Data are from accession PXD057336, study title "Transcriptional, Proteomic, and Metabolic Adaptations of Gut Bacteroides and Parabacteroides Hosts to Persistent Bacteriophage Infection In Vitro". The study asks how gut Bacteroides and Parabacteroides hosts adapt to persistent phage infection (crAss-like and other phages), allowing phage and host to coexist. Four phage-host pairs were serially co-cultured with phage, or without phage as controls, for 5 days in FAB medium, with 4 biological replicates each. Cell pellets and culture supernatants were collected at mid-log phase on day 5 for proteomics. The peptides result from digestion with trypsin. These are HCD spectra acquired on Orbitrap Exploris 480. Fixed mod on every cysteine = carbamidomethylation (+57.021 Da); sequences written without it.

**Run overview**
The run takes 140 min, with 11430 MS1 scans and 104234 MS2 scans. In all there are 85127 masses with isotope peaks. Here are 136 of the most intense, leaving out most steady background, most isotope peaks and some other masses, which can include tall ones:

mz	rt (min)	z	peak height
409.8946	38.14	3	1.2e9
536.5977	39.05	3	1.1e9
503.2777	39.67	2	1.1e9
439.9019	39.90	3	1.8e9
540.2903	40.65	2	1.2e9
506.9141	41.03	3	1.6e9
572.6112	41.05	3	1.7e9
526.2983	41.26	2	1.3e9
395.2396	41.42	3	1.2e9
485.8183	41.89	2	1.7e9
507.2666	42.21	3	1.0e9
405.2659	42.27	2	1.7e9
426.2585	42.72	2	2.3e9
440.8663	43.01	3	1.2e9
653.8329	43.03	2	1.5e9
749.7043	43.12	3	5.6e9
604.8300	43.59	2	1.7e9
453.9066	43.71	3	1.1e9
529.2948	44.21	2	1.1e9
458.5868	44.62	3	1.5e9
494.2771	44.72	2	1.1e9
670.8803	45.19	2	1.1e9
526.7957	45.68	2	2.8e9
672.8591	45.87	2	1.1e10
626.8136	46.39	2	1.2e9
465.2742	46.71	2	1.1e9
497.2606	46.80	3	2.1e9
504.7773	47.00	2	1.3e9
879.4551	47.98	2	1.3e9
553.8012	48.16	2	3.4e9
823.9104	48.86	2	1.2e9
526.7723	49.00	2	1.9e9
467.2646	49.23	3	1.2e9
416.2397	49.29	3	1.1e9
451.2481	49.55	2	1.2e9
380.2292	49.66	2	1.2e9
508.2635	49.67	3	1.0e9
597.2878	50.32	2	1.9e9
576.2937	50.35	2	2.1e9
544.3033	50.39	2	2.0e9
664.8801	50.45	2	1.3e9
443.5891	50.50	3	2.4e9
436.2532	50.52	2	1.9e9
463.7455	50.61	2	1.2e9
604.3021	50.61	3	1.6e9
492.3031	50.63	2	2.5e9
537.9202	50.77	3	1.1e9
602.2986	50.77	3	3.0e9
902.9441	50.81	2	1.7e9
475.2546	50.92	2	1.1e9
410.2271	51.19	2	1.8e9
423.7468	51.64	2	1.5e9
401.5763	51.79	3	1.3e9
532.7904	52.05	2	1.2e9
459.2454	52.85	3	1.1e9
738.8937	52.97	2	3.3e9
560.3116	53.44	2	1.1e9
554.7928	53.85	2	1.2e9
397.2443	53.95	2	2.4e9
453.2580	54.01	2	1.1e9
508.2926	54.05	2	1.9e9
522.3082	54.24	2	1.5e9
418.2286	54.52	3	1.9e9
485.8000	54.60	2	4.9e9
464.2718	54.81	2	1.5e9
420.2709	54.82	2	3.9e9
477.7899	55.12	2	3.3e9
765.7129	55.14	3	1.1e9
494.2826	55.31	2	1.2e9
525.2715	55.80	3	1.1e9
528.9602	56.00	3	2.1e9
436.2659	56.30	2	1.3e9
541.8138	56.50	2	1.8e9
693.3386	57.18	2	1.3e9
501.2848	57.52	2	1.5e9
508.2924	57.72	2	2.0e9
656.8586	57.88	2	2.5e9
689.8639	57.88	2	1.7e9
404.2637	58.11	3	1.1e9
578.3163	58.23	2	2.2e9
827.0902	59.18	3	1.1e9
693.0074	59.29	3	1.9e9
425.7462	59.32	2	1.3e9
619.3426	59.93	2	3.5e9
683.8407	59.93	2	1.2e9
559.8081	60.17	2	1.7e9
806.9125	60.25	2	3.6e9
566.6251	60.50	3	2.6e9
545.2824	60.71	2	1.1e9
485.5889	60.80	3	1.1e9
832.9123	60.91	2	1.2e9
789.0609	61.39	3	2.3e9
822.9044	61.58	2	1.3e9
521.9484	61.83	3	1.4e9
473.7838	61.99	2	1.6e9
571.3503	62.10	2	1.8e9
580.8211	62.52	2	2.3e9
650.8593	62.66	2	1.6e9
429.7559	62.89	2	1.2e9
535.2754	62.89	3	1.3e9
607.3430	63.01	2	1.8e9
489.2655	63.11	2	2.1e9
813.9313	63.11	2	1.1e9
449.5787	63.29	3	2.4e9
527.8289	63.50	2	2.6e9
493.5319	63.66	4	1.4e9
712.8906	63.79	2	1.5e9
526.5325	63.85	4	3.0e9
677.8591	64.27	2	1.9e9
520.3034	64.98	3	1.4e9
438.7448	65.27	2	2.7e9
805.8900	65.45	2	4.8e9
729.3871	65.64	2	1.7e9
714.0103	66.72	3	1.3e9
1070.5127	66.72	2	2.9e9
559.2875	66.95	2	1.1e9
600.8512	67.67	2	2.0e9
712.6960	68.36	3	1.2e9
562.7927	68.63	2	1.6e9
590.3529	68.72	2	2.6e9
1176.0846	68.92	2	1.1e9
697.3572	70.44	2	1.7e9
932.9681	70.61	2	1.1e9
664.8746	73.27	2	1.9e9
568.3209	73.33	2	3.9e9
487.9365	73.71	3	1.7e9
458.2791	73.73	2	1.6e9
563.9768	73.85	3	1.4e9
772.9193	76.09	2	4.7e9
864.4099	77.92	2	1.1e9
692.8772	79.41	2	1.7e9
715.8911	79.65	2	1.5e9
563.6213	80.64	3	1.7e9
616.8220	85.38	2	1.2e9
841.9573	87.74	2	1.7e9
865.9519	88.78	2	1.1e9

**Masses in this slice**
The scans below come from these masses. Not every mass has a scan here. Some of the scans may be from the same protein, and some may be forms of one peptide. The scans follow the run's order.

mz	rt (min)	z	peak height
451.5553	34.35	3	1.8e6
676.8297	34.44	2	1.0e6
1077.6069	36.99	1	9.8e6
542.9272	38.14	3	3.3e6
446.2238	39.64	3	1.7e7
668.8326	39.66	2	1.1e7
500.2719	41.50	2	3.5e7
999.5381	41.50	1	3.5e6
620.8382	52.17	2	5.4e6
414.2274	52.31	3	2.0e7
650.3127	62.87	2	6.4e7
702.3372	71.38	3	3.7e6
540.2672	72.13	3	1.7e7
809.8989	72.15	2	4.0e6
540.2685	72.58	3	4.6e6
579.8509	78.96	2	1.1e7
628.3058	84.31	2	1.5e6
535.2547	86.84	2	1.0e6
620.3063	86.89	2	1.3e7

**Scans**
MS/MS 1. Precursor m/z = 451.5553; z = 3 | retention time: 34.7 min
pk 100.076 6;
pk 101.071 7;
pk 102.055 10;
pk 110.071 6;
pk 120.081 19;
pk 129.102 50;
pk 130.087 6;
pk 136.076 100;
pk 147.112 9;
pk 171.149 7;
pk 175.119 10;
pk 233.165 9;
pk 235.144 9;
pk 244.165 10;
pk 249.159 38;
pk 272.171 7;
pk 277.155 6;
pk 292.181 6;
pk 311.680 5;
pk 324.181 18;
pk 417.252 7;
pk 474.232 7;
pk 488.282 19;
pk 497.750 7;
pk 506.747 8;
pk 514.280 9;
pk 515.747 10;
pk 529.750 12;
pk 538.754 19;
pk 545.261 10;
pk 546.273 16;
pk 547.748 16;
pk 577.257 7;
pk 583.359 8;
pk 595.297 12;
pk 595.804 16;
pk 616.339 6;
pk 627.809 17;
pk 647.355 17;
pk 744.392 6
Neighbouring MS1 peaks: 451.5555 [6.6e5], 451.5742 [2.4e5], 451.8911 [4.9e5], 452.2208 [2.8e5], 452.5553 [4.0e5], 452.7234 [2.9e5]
Interpretation: YIENADPM[+15.9949]KQK [confident, 99%]
Assigned peaks:
136.076,Imm-Y
129.102,y1-H2O
249.159,a2
538.754,y9++
324.181,y5++
647.355,y5
595.297,y10++
529.750,y9-H2O++
102.055,Imm-E
147.112,y1
583.359,y5-CH4SO
474.232,y8++
101.071,Imm-Q
277.155,b2
130.087,y1-NH3
292.181,y5-CH4SO++

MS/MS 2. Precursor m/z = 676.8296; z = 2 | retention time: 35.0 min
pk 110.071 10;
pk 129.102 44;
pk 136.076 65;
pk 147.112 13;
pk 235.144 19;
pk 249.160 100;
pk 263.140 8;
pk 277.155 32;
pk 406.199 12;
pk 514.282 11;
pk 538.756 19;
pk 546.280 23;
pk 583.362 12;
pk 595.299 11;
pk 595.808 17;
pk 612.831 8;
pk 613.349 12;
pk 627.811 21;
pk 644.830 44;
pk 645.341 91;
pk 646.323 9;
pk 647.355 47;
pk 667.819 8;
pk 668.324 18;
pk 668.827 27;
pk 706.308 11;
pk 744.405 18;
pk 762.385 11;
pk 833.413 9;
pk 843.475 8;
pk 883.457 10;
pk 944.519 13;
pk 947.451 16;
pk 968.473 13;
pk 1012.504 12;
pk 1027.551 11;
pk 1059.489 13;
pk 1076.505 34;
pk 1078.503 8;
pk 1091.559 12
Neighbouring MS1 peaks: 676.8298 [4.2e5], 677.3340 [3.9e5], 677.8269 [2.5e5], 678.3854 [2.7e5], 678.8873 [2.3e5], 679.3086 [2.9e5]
The same neutral mass as scan 1, at another charge and at about the same time. Recurring here: that scan's b2, y1, y5, y9++ and y10++.
Interpretation: YIENADPM[+15.9949]KQK [confident, 99%]
Assigned peaks:
249.160,a2
136.076,Imm-Y
647.355,y5
644.830,parent-CH4SO++
129.102,y1-H2O
1076.505,y9
277.155,b2
668.827,parent-NH3++ isotope
538.756,y9++
668.324,parent-NH3++
947.451,y8
1059.489,y9-NH3
147.112,y1
1012.504,y9-CH4SO
406.199,b3
595.299,y10++
762.385,y6
706.308,b6
833.413,y7
1078.503,b9
667.819,parent-H2O++

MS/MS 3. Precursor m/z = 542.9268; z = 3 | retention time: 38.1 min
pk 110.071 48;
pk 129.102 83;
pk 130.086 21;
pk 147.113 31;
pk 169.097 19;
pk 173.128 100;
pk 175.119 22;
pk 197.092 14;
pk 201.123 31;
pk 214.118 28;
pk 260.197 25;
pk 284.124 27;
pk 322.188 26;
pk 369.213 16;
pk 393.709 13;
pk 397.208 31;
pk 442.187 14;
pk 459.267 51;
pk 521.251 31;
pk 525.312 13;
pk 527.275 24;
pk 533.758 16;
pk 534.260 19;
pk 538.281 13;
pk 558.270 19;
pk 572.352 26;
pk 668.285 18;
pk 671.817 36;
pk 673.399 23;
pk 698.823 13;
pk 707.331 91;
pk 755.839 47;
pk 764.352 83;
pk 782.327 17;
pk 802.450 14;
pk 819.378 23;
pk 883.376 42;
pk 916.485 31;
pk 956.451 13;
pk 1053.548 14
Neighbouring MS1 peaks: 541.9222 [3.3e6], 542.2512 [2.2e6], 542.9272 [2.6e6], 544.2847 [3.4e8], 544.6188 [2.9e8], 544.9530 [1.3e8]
Interpretation: VNACEHNETLGVQR [confident, 99%]
Assigned peaks:
707.331,y12++
764.352,y13++
459.267,y4
110.071,Imm-H
755.839,y13-NH3++
671.817,y11++
916.485,y8
214.118,b2
572.352,y5
527.275,y9++
673.399,y6
175.119,y1
802.450,y7
1053.548,y9
197.092,b2-NH3
698.823,y12-NH3++
Another precursor seems to contribute: SITNM[+15.9949]GGTMR (2+, m/z 542.25): b2 201.123, y5 521.251, y6 668.285, y7 782.327, y8 883.376

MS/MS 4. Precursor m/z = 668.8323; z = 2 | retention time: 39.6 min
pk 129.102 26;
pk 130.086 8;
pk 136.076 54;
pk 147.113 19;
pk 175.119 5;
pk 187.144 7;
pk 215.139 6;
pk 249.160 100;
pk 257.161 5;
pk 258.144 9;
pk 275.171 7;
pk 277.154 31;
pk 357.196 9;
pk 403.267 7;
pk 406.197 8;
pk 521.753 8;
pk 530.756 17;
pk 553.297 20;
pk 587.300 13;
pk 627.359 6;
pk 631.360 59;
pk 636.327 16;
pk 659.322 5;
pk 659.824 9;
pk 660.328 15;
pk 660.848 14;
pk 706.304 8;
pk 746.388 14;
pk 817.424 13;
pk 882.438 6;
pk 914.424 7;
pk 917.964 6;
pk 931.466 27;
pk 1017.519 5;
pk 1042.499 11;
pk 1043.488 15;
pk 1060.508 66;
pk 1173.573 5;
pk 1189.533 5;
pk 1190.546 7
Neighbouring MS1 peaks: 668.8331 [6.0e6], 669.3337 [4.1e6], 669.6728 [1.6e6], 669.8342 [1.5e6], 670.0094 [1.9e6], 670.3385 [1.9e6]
Relative to scan 1, this peptide measures about 15.99 Da lighter. Shared peaks include scan 1's b2 and y1. Moved by the same mass, divided by the ion's charge: scan 1's y5 to 631.360, y9++ to 530.756, y10++ to 587.300.
Interpretation: YIENADPMKQK [confident, 99%]
Assigned peaks:
249.160,a2
1060.508,y9
631.360,y5
136.076,Imm-Y
277.154,b2
931.466,y8
129.102,y1-H2O
147.113,y1
530.756,y9++
1043.488,y9-NH3
746.388,y6
817.424,y7
587.300,y10++
1042.499,y9-H2O
258.144,y2-NH3
357.196,internal PMK
659.824,parent-H2O++
130.086,y1-NH3
521.753,y9-H2O++
406.197,b3
706.304,b6
275.171,y2
1190.546,b10
403.267,y3
257.161,y2-H2O

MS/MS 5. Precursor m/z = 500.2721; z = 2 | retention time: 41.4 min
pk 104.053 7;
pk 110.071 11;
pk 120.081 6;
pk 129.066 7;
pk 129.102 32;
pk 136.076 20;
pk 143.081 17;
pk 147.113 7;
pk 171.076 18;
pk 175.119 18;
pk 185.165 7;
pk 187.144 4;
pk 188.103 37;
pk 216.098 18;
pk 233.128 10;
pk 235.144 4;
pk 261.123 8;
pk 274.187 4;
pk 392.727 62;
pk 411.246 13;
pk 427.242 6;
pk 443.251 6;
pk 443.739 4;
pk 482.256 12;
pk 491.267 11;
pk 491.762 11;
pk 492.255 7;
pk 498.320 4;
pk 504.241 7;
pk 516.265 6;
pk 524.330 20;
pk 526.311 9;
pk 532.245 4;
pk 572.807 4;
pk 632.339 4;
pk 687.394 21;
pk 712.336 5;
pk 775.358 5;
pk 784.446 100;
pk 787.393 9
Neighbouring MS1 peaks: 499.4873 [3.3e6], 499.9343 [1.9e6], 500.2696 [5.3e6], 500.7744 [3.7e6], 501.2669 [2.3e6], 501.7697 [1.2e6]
Interpretation: NTPYLHVR [confident, 99%]
Assigned peaks:
784.446,y6
392.727,y6++
188.103,a2
687.394,y5
524.330,y4
136.076,Imm-Y
175.119,y1
216.098,b2
411.246,y3
110.071,Imm-H
491.762,parent-NH3++
491.267,parent-H2O++
233.128,internal PY-CO
261.123,internal PY
443.251,y7++
274.187,y2

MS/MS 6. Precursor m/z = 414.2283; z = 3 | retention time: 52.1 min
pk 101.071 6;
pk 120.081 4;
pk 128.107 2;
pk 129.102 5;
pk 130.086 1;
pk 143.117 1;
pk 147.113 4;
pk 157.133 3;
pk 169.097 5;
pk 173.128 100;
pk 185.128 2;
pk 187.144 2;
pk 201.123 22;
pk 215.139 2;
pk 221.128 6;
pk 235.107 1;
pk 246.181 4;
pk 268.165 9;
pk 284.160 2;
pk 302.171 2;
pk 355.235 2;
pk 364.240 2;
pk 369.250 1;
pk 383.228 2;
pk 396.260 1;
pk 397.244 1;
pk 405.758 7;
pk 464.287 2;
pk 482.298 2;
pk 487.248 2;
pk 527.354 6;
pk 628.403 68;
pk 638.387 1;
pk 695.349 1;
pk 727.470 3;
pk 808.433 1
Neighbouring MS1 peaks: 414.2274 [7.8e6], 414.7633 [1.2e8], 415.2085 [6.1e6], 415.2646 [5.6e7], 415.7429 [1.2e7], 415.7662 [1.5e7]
Interpretation: TFAIIAHPDAGK [probable, 90%]
Assigned peaks:
221.128,a2
129.102,y1-H2O
147.113,y1
120.081,Imm-F
487.248,y5
808.433,y8
130.086,y1-NH3
695.349,y7
Another precursor seems to contribute: TVTIPAVK (2+, m/z 414.76): b2 201.123, y2 246.181, b3 302.171, y5 527.354, y6 628.403, y7 727.470

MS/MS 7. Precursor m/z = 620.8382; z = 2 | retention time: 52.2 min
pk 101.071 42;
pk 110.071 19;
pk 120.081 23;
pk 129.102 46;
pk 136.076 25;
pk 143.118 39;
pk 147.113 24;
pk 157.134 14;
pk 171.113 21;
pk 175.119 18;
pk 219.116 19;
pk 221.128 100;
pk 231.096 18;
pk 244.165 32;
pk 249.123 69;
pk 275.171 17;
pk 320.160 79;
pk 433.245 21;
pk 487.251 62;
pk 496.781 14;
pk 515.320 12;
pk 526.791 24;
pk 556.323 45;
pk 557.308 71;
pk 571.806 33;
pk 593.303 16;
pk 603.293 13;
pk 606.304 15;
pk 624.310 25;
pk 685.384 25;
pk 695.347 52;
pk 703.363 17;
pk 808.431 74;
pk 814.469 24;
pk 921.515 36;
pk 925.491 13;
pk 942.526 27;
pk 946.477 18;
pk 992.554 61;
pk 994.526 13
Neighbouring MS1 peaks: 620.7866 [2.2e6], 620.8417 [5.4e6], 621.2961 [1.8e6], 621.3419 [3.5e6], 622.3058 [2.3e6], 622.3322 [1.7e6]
Same neutral mass as scan 6, at another charge and at about the same time. Recurring here: scan 6's y1, y5, y7 and y8.
Interpretation: TFAIIAHPDAGK [confident, 99%]
Assigned peaks:
221.128,a2
320.160,b3
808.431,y8
249.123,b2
487.251,y5
992.554,y10
695.347,y7
129.102,y1-H2O
921.515,y9
624.310,y6
147.113,y1
120.081,Imm-F
433.245,b4
110.071,Imm-H
275.171,y3
606.304,y6-H2O
496.781,y10++

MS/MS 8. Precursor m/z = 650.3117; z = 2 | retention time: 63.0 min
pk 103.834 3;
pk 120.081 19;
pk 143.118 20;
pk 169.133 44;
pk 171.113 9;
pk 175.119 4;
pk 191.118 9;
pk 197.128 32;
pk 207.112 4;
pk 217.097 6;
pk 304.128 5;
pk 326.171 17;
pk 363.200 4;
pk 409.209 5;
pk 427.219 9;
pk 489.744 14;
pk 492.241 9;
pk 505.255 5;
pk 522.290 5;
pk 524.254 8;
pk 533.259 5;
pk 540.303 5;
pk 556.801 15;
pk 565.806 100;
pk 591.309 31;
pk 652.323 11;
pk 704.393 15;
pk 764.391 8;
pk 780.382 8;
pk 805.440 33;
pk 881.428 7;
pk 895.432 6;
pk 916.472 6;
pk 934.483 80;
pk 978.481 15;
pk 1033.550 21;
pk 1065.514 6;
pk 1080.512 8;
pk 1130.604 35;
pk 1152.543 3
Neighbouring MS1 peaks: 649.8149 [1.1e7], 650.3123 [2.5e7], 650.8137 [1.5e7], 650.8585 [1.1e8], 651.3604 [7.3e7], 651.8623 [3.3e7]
Interpretation: FSSPTQFMAQR [confident, 99%]
Assigned peaks:
120.081,Imm-F
978.481,y8
489.744,y8++
652.323,y5
780.382,y6
524.254,y9-H2O++
881.428,y7
217.097,b2-H2O
1065.514,y9
505.255,y4
533.259,y9++
304.128,b3-H2O
175.119,y1
207.112,a2
1152.543,y10
Another precursor seems to contribute: AVPVETIVETSR (2+, m/z 650.86): b2 171.113, y3 363.200, y4 492.241, y5 591.309, y6 704.393, y7 805.440, y8 934.483, y9 1033.550, y10 1130.604

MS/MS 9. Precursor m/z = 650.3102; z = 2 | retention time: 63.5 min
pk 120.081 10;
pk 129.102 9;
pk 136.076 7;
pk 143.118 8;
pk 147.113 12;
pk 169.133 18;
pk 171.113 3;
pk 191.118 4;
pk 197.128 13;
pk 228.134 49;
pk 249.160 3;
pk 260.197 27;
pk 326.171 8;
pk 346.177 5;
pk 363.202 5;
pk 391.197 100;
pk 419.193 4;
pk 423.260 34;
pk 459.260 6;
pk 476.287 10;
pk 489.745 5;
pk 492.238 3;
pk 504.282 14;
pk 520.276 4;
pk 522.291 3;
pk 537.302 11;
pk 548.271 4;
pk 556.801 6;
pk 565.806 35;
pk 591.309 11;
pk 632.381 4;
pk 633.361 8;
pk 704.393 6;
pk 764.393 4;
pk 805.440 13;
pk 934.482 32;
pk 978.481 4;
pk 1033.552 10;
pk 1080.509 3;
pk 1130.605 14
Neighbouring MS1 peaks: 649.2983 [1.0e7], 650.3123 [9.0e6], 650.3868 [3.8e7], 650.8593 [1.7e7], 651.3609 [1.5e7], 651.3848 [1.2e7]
Interpretation: FSSPTQFMAQR [possible, 60%]
Assigned peaks:
391.197,a4
120.081,Imm-F
489.745,y8++
978.481,y8
419.193,b4
Another precursor seems to contribute: AVPVETIVETSR (2+, m/z 650.86): b2 171.113, y4 492.238, y5 591.309, y6 704.393, y7 805.440, y8 934.482, y9 1033.552, y10 1130.605

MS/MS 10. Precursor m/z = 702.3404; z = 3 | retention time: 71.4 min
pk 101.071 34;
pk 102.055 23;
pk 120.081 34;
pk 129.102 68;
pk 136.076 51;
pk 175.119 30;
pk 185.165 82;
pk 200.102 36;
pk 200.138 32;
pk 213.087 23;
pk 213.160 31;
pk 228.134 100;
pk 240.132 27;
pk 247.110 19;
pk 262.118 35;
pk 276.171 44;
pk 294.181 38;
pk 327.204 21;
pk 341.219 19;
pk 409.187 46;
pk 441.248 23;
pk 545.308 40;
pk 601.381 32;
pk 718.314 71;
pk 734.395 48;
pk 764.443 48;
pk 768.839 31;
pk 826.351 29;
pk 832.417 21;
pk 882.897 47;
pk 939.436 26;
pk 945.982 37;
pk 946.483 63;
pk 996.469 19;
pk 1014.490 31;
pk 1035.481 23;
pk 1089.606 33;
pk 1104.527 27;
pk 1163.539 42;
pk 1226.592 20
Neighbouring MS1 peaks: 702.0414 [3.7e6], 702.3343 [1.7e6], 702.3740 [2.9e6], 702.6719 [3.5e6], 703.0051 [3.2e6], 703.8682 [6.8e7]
Interpretation: INILDTPGHQDFAEDTYR [probable, 90%]
Assigned peaks:
228.134,b2
718.314,y12++
136.076,Imm-Y
882.897,y15++
101.071,Imm-Q
120.081,Imm-F
200.138,a2
768.839,y13++
175.119,y1
826.351,y14++
939.436,y16++
102.055,Imm-E
341.219,b3
996.469,y17++
Another precursor seems to contribute: VINLDKDSEPDIYNAIKR (3+, m/z 701.71): b2 213.160, b3 327.204, y5 601.381, y6 764.443, y9 1089.606, b11 1226.592

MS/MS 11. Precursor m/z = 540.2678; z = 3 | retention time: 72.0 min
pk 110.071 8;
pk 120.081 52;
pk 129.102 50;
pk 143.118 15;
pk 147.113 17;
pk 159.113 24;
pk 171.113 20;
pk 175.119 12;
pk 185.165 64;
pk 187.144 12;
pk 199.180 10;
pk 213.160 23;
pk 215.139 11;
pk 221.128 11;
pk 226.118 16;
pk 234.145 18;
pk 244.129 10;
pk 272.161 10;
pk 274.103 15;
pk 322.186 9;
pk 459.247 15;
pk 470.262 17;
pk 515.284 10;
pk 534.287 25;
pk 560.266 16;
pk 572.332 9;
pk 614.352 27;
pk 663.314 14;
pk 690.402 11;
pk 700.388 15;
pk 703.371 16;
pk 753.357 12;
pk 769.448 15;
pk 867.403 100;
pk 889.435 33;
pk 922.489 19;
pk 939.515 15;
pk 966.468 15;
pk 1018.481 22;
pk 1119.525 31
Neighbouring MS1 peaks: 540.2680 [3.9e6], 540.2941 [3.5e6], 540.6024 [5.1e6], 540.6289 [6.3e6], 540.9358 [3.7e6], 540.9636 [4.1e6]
Interpretation: IGDTLTEGEMLHFR [confident, 99%]
Assigned peaks:
120.081,Imm-F
889.435,y7
1119.525,y9
1018.481,y8
171.113,b2
703.371,y5
560.266,y9++
274.103,internal GDT
459.247,y3
143.118,a2
753.357,y13++
175.119,y1
572.332,y4
322.186,y2
110.071,Imm-H

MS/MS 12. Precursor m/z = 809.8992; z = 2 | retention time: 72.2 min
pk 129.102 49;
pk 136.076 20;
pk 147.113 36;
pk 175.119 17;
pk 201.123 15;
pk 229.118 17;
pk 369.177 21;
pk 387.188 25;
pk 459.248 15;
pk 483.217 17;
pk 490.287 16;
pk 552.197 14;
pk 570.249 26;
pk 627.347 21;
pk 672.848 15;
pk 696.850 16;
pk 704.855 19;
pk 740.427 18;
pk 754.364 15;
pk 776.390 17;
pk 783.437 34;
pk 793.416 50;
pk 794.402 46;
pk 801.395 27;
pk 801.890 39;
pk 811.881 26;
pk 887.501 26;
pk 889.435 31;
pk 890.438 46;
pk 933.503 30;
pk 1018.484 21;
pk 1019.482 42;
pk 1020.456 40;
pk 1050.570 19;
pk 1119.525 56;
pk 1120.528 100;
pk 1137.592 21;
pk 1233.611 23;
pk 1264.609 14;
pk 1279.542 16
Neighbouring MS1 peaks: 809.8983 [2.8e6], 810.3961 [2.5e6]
The same neutral mass as scan 11, at another charge and at about the same time. Recurring here: scan 11's y1, y3, y7, y8 and y9.
Interpretation: IGDTLTEGEMLHFR [probable, 90%]
Assigned peaks:
1119.525,y9
889.435,y7
387.188,b4
1018.484,y8
369.177,b4-H2O
175.119,y1
459.248,y3

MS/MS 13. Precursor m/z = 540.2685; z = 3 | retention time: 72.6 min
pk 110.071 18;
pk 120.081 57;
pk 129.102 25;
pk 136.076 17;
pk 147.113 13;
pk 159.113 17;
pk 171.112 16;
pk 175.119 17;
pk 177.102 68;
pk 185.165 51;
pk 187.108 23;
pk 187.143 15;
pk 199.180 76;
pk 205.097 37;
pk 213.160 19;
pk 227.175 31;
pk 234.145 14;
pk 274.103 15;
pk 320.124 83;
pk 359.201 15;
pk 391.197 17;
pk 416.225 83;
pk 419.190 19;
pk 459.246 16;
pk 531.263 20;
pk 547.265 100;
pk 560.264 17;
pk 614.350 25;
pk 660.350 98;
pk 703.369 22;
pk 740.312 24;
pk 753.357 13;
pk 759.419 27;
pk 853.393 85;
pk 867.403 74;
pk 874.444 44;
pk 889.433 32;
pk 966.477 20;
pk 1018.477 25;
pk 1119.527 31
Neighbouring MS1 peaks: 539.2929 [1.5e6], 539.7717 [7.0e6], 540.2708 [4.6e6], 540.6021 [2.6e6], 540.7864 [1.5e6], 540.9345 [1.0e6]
Same neutral mass as scan 12, in a different charge state and at about the same time. Shared peaks include scan 12's y1, y3, y7, y8 and y9.
Interpretation: IGDTLTEGEMLHFR [confident, 99%]
Assigned peaks:
120.081,Imm-F
889.433,y7
1119.527,y9
1018.477,y8
703.369,y5
110.071,Imm-H
175.119,y1
560.264,y9++
459.246,y3
171.112,b2
753.357,y13++
Another precursor seems to contribute: GFDVLMGPSR (2+, m/z 539.77): b2 205.097, b3 320.124, y3 359.201, y4 416.225, b4 419.190, y5 547.265, y6 660.350, y7 759.419, y8 874.444

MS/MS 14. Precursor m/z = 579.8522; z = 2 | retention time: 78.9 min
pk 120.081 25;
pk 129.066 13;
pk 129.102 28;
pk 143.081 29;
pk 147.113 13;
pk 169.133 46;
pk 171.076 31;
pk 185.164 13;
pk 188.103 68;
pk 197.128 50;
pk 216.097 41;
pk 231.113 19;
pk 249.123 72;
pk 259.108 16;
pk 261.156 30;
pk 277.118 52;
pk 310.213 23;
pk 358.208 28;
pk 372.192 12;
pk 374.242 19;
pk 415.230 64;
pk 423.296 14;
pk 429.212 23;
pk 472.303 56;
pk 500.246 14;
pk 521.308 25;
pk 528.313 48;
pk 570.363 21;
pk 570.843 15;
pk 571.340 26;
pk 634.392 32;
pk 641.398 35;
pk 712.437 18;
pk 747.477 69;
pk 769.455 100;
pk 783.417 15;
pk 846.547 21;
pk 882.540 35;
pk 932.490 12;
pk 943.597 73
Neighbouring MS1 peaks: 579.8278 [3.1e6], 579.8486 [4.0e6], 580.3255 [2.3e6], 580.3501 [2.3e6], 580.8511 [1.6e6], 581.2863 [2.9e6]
Interpretation: NTPVIIFINK [probable, 90%]
Assigned peaks:
943.597,y8
747.477,y6
188.103,a2
472.303,y8++
216.097,b2
634.392,y5
261.156,y2
129.102,y1-H2O
571.340,parent-NH3++
521.308,y4
120.081,Imm-F
310.213,internal PVI
570.363,internal PVIIF
846.547,y7
374.242,y3
570.843,parent-H2O++
423.296,internal PVII
147.113,y1
Another precursor seems to contribute: EFIGAIIGPGGK (2+, m/z 579.83): b2 277.118, y4 358.208, y5 415.230, y6 528.313, y7 641.398, y8 712.437, y9 769.455, y10 882.540

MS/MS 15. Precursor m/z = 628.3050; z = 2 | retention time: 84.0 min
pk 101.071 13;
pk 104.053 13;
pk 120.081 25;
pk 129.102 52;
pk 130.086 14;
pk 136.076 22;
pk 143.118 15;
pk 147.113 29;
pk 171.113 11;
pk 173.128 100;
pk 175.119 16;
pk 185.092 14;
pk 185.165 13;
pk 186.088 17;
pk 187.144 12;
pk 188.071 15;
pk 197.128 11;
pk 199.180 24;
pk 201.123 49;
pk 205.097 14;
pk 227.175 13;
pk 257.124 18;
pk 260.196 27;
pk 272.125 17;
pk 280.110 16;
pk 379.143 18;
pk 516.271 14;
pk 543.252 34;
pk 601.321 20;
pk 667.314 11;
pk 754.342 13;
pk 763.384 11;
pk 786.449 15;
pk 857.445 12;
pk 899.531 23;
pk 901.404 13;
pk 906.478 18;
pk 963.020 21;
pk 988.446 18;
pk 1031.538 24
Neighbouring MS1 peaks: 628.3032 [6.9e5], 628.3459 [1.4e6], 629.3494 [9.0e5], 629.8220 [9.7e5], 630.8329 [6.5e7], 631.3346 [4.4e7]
Interpretation: GLPSFSPEM[+15.9949]FK [confident, 99%]
Assigned peaks:
129.102,y1-H2O
543.252,y9++
147.113,y1
120.081,Imm-F
988.446,y8
143.118,a2
130.086,y1-NH3
754.342,y6
104.053,Imm-M
901.404,y7
171.113,b2
667.314,y5

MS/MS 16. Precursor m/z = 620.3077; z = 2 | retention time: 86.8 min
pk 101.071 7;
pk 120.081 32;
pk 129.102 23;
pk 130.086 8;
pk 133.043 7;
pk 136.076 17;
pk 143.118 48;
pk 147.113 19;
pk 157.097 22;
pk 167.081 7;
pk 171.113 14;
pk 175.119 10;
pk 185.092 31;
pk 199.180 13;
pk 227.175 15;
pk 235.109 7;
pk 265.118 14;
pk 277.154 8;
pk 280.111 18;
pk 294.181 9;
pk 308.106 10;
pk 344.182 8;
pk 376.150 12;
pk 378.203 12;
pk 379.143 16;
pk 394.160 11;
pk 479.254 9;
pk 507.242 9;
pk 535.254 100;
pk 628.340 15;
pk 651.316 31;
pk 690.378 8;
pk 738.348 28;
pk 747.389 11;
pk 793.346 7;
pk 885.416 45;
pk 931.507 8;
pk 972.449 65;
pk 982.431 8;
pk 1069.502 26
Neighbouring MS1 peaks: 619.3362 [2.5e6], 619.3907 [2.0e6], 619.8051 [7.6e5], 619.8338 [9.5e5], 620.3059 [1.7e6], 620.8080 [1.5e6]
Relative to scan 15, this peptide measures about 15.99 Da lighter. The peaks in common include that scan's b2 and y1. Moved by the same mass, divided by the ion's charge: that scan's y5 to 651.316, y6 to 738.348, y7 to 885.416, y8 to 972.449, y9++ to 535.254.
Interpretation: GLPSFSPEMFK [confident, 99%]
Assigned peaks:
535.254,y9++
972.449,y8
143.118,a2
885.416,y7
120.081,Imm-F
651.316,y5
185.092,internal PS
738.348,y6
1069.502,y9
129.102,y1-H2O
157.097,internal PS-CO
147.113,y1
171.113,b2
294.181,y2
277.154,y2-NH3
130.086,y1-NH3
167.081,internal PS-H2O
235.109,internal SF

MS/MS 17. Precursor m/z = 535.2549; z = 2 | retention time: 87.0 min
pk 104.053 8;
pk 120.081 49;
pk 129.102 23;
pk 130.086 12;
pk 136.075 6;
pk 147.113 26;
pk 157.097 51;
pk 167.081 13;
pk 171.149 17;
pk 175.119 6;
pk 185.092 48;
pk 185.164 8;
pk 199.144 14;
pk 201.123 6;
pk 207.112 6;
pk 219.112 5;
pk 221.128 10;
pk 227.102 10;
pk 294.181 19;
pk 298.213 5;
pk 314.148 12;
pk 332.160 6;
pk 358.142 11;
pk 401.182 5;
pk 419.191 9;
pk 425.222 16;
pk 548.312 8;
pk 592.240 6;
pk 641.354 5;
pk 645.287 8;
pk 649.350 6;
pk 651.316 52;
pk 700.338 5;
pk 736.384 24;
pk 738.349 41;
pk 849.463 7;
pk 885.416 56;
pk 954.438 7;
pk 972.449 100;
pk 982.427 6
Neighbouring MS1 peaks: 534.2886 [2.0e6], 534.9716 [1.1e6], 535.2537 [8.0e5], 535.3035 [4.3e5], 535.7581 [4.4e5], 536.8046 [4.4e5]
Against scan 16, the neutral mass is about 170.11 Da lighter. The peaks in common include scan 16's y1, y2, y5, y6, y7 and y8.
Interpretation: PSFSPEMFK [confident, 99%]
Assigned peaks:
972.449,y8
885.416,y7
651.316,y5
157.097,a2
120.081,Imm-F
185.092,b2
738.349,y6
147.113,y1
129.102,y1-H2O
294.181,y2
425.222,y3
167.081,b2-H2O
130.086,y1-NH3
314.148,b3-H2O
358.142,internal PEM
227.102,internal PE
419.191,b4
104.053,Imm-M
645.287,b6
954.438,y8-H2O
332.160,b3
401.182,b4-H2O

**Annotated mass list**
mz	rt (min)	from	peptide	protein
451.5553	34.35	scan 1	YIENADPM[+15.9949]KQK	prfC
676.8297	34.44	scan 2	YIENADPM[+15.9949]KQK	prfC
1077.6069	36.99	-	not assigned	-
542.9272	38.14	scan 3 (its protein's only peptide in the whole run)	VNACEHNETLGVQR	Sorbitol dehydrogenase (A0A412XPT4) (rests on one peptide)
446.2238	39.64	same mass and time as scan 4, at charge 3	YIENADPMKQK	prfC
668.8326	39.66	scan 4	YIENADPMKQK	prfC
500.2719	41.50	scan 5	NTPYLHVR	a variant or close relative of prfC
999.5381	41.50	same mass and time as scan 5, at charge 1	NTPYLHVR	a variant or close relative of prfC
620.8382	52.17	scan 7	TFAIIAHPDAGK	prfC
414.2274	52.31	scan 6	TFAIIAHPDAGK	prfC
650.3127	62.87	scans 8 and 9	FSSPTQFMAQR	prfC
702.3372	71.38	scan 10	INILDTPGHQDFAEDTYR	prfC
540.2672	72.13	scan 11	IGDTLTEGEMLHFR	prfC
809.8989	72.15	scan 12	IGDTLTEGEMLHFR	prfC
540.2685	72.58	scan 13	IGDTLTEGEMLHFR	prfC
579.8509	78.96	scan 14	NTPVIIFINK	prfC
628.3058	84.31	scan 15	GLPSFSPEM[+15.9949]FK	prfC
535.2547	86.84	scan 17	PSFSPEMFK	prfC
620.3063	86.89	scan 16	GLPSFSPEMFK	prfC

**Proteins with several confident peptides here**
- Scans 1, 2, 4, 5, 6, 7, 8, 10, 11, 12, 13, 14, 15, 16 and 17: 9 peptides of Peptide chain release factor 3 (prfC, A0A139LU83, Bacteroides intestinalis) or of its close relatives. Scan 9 may belong here too.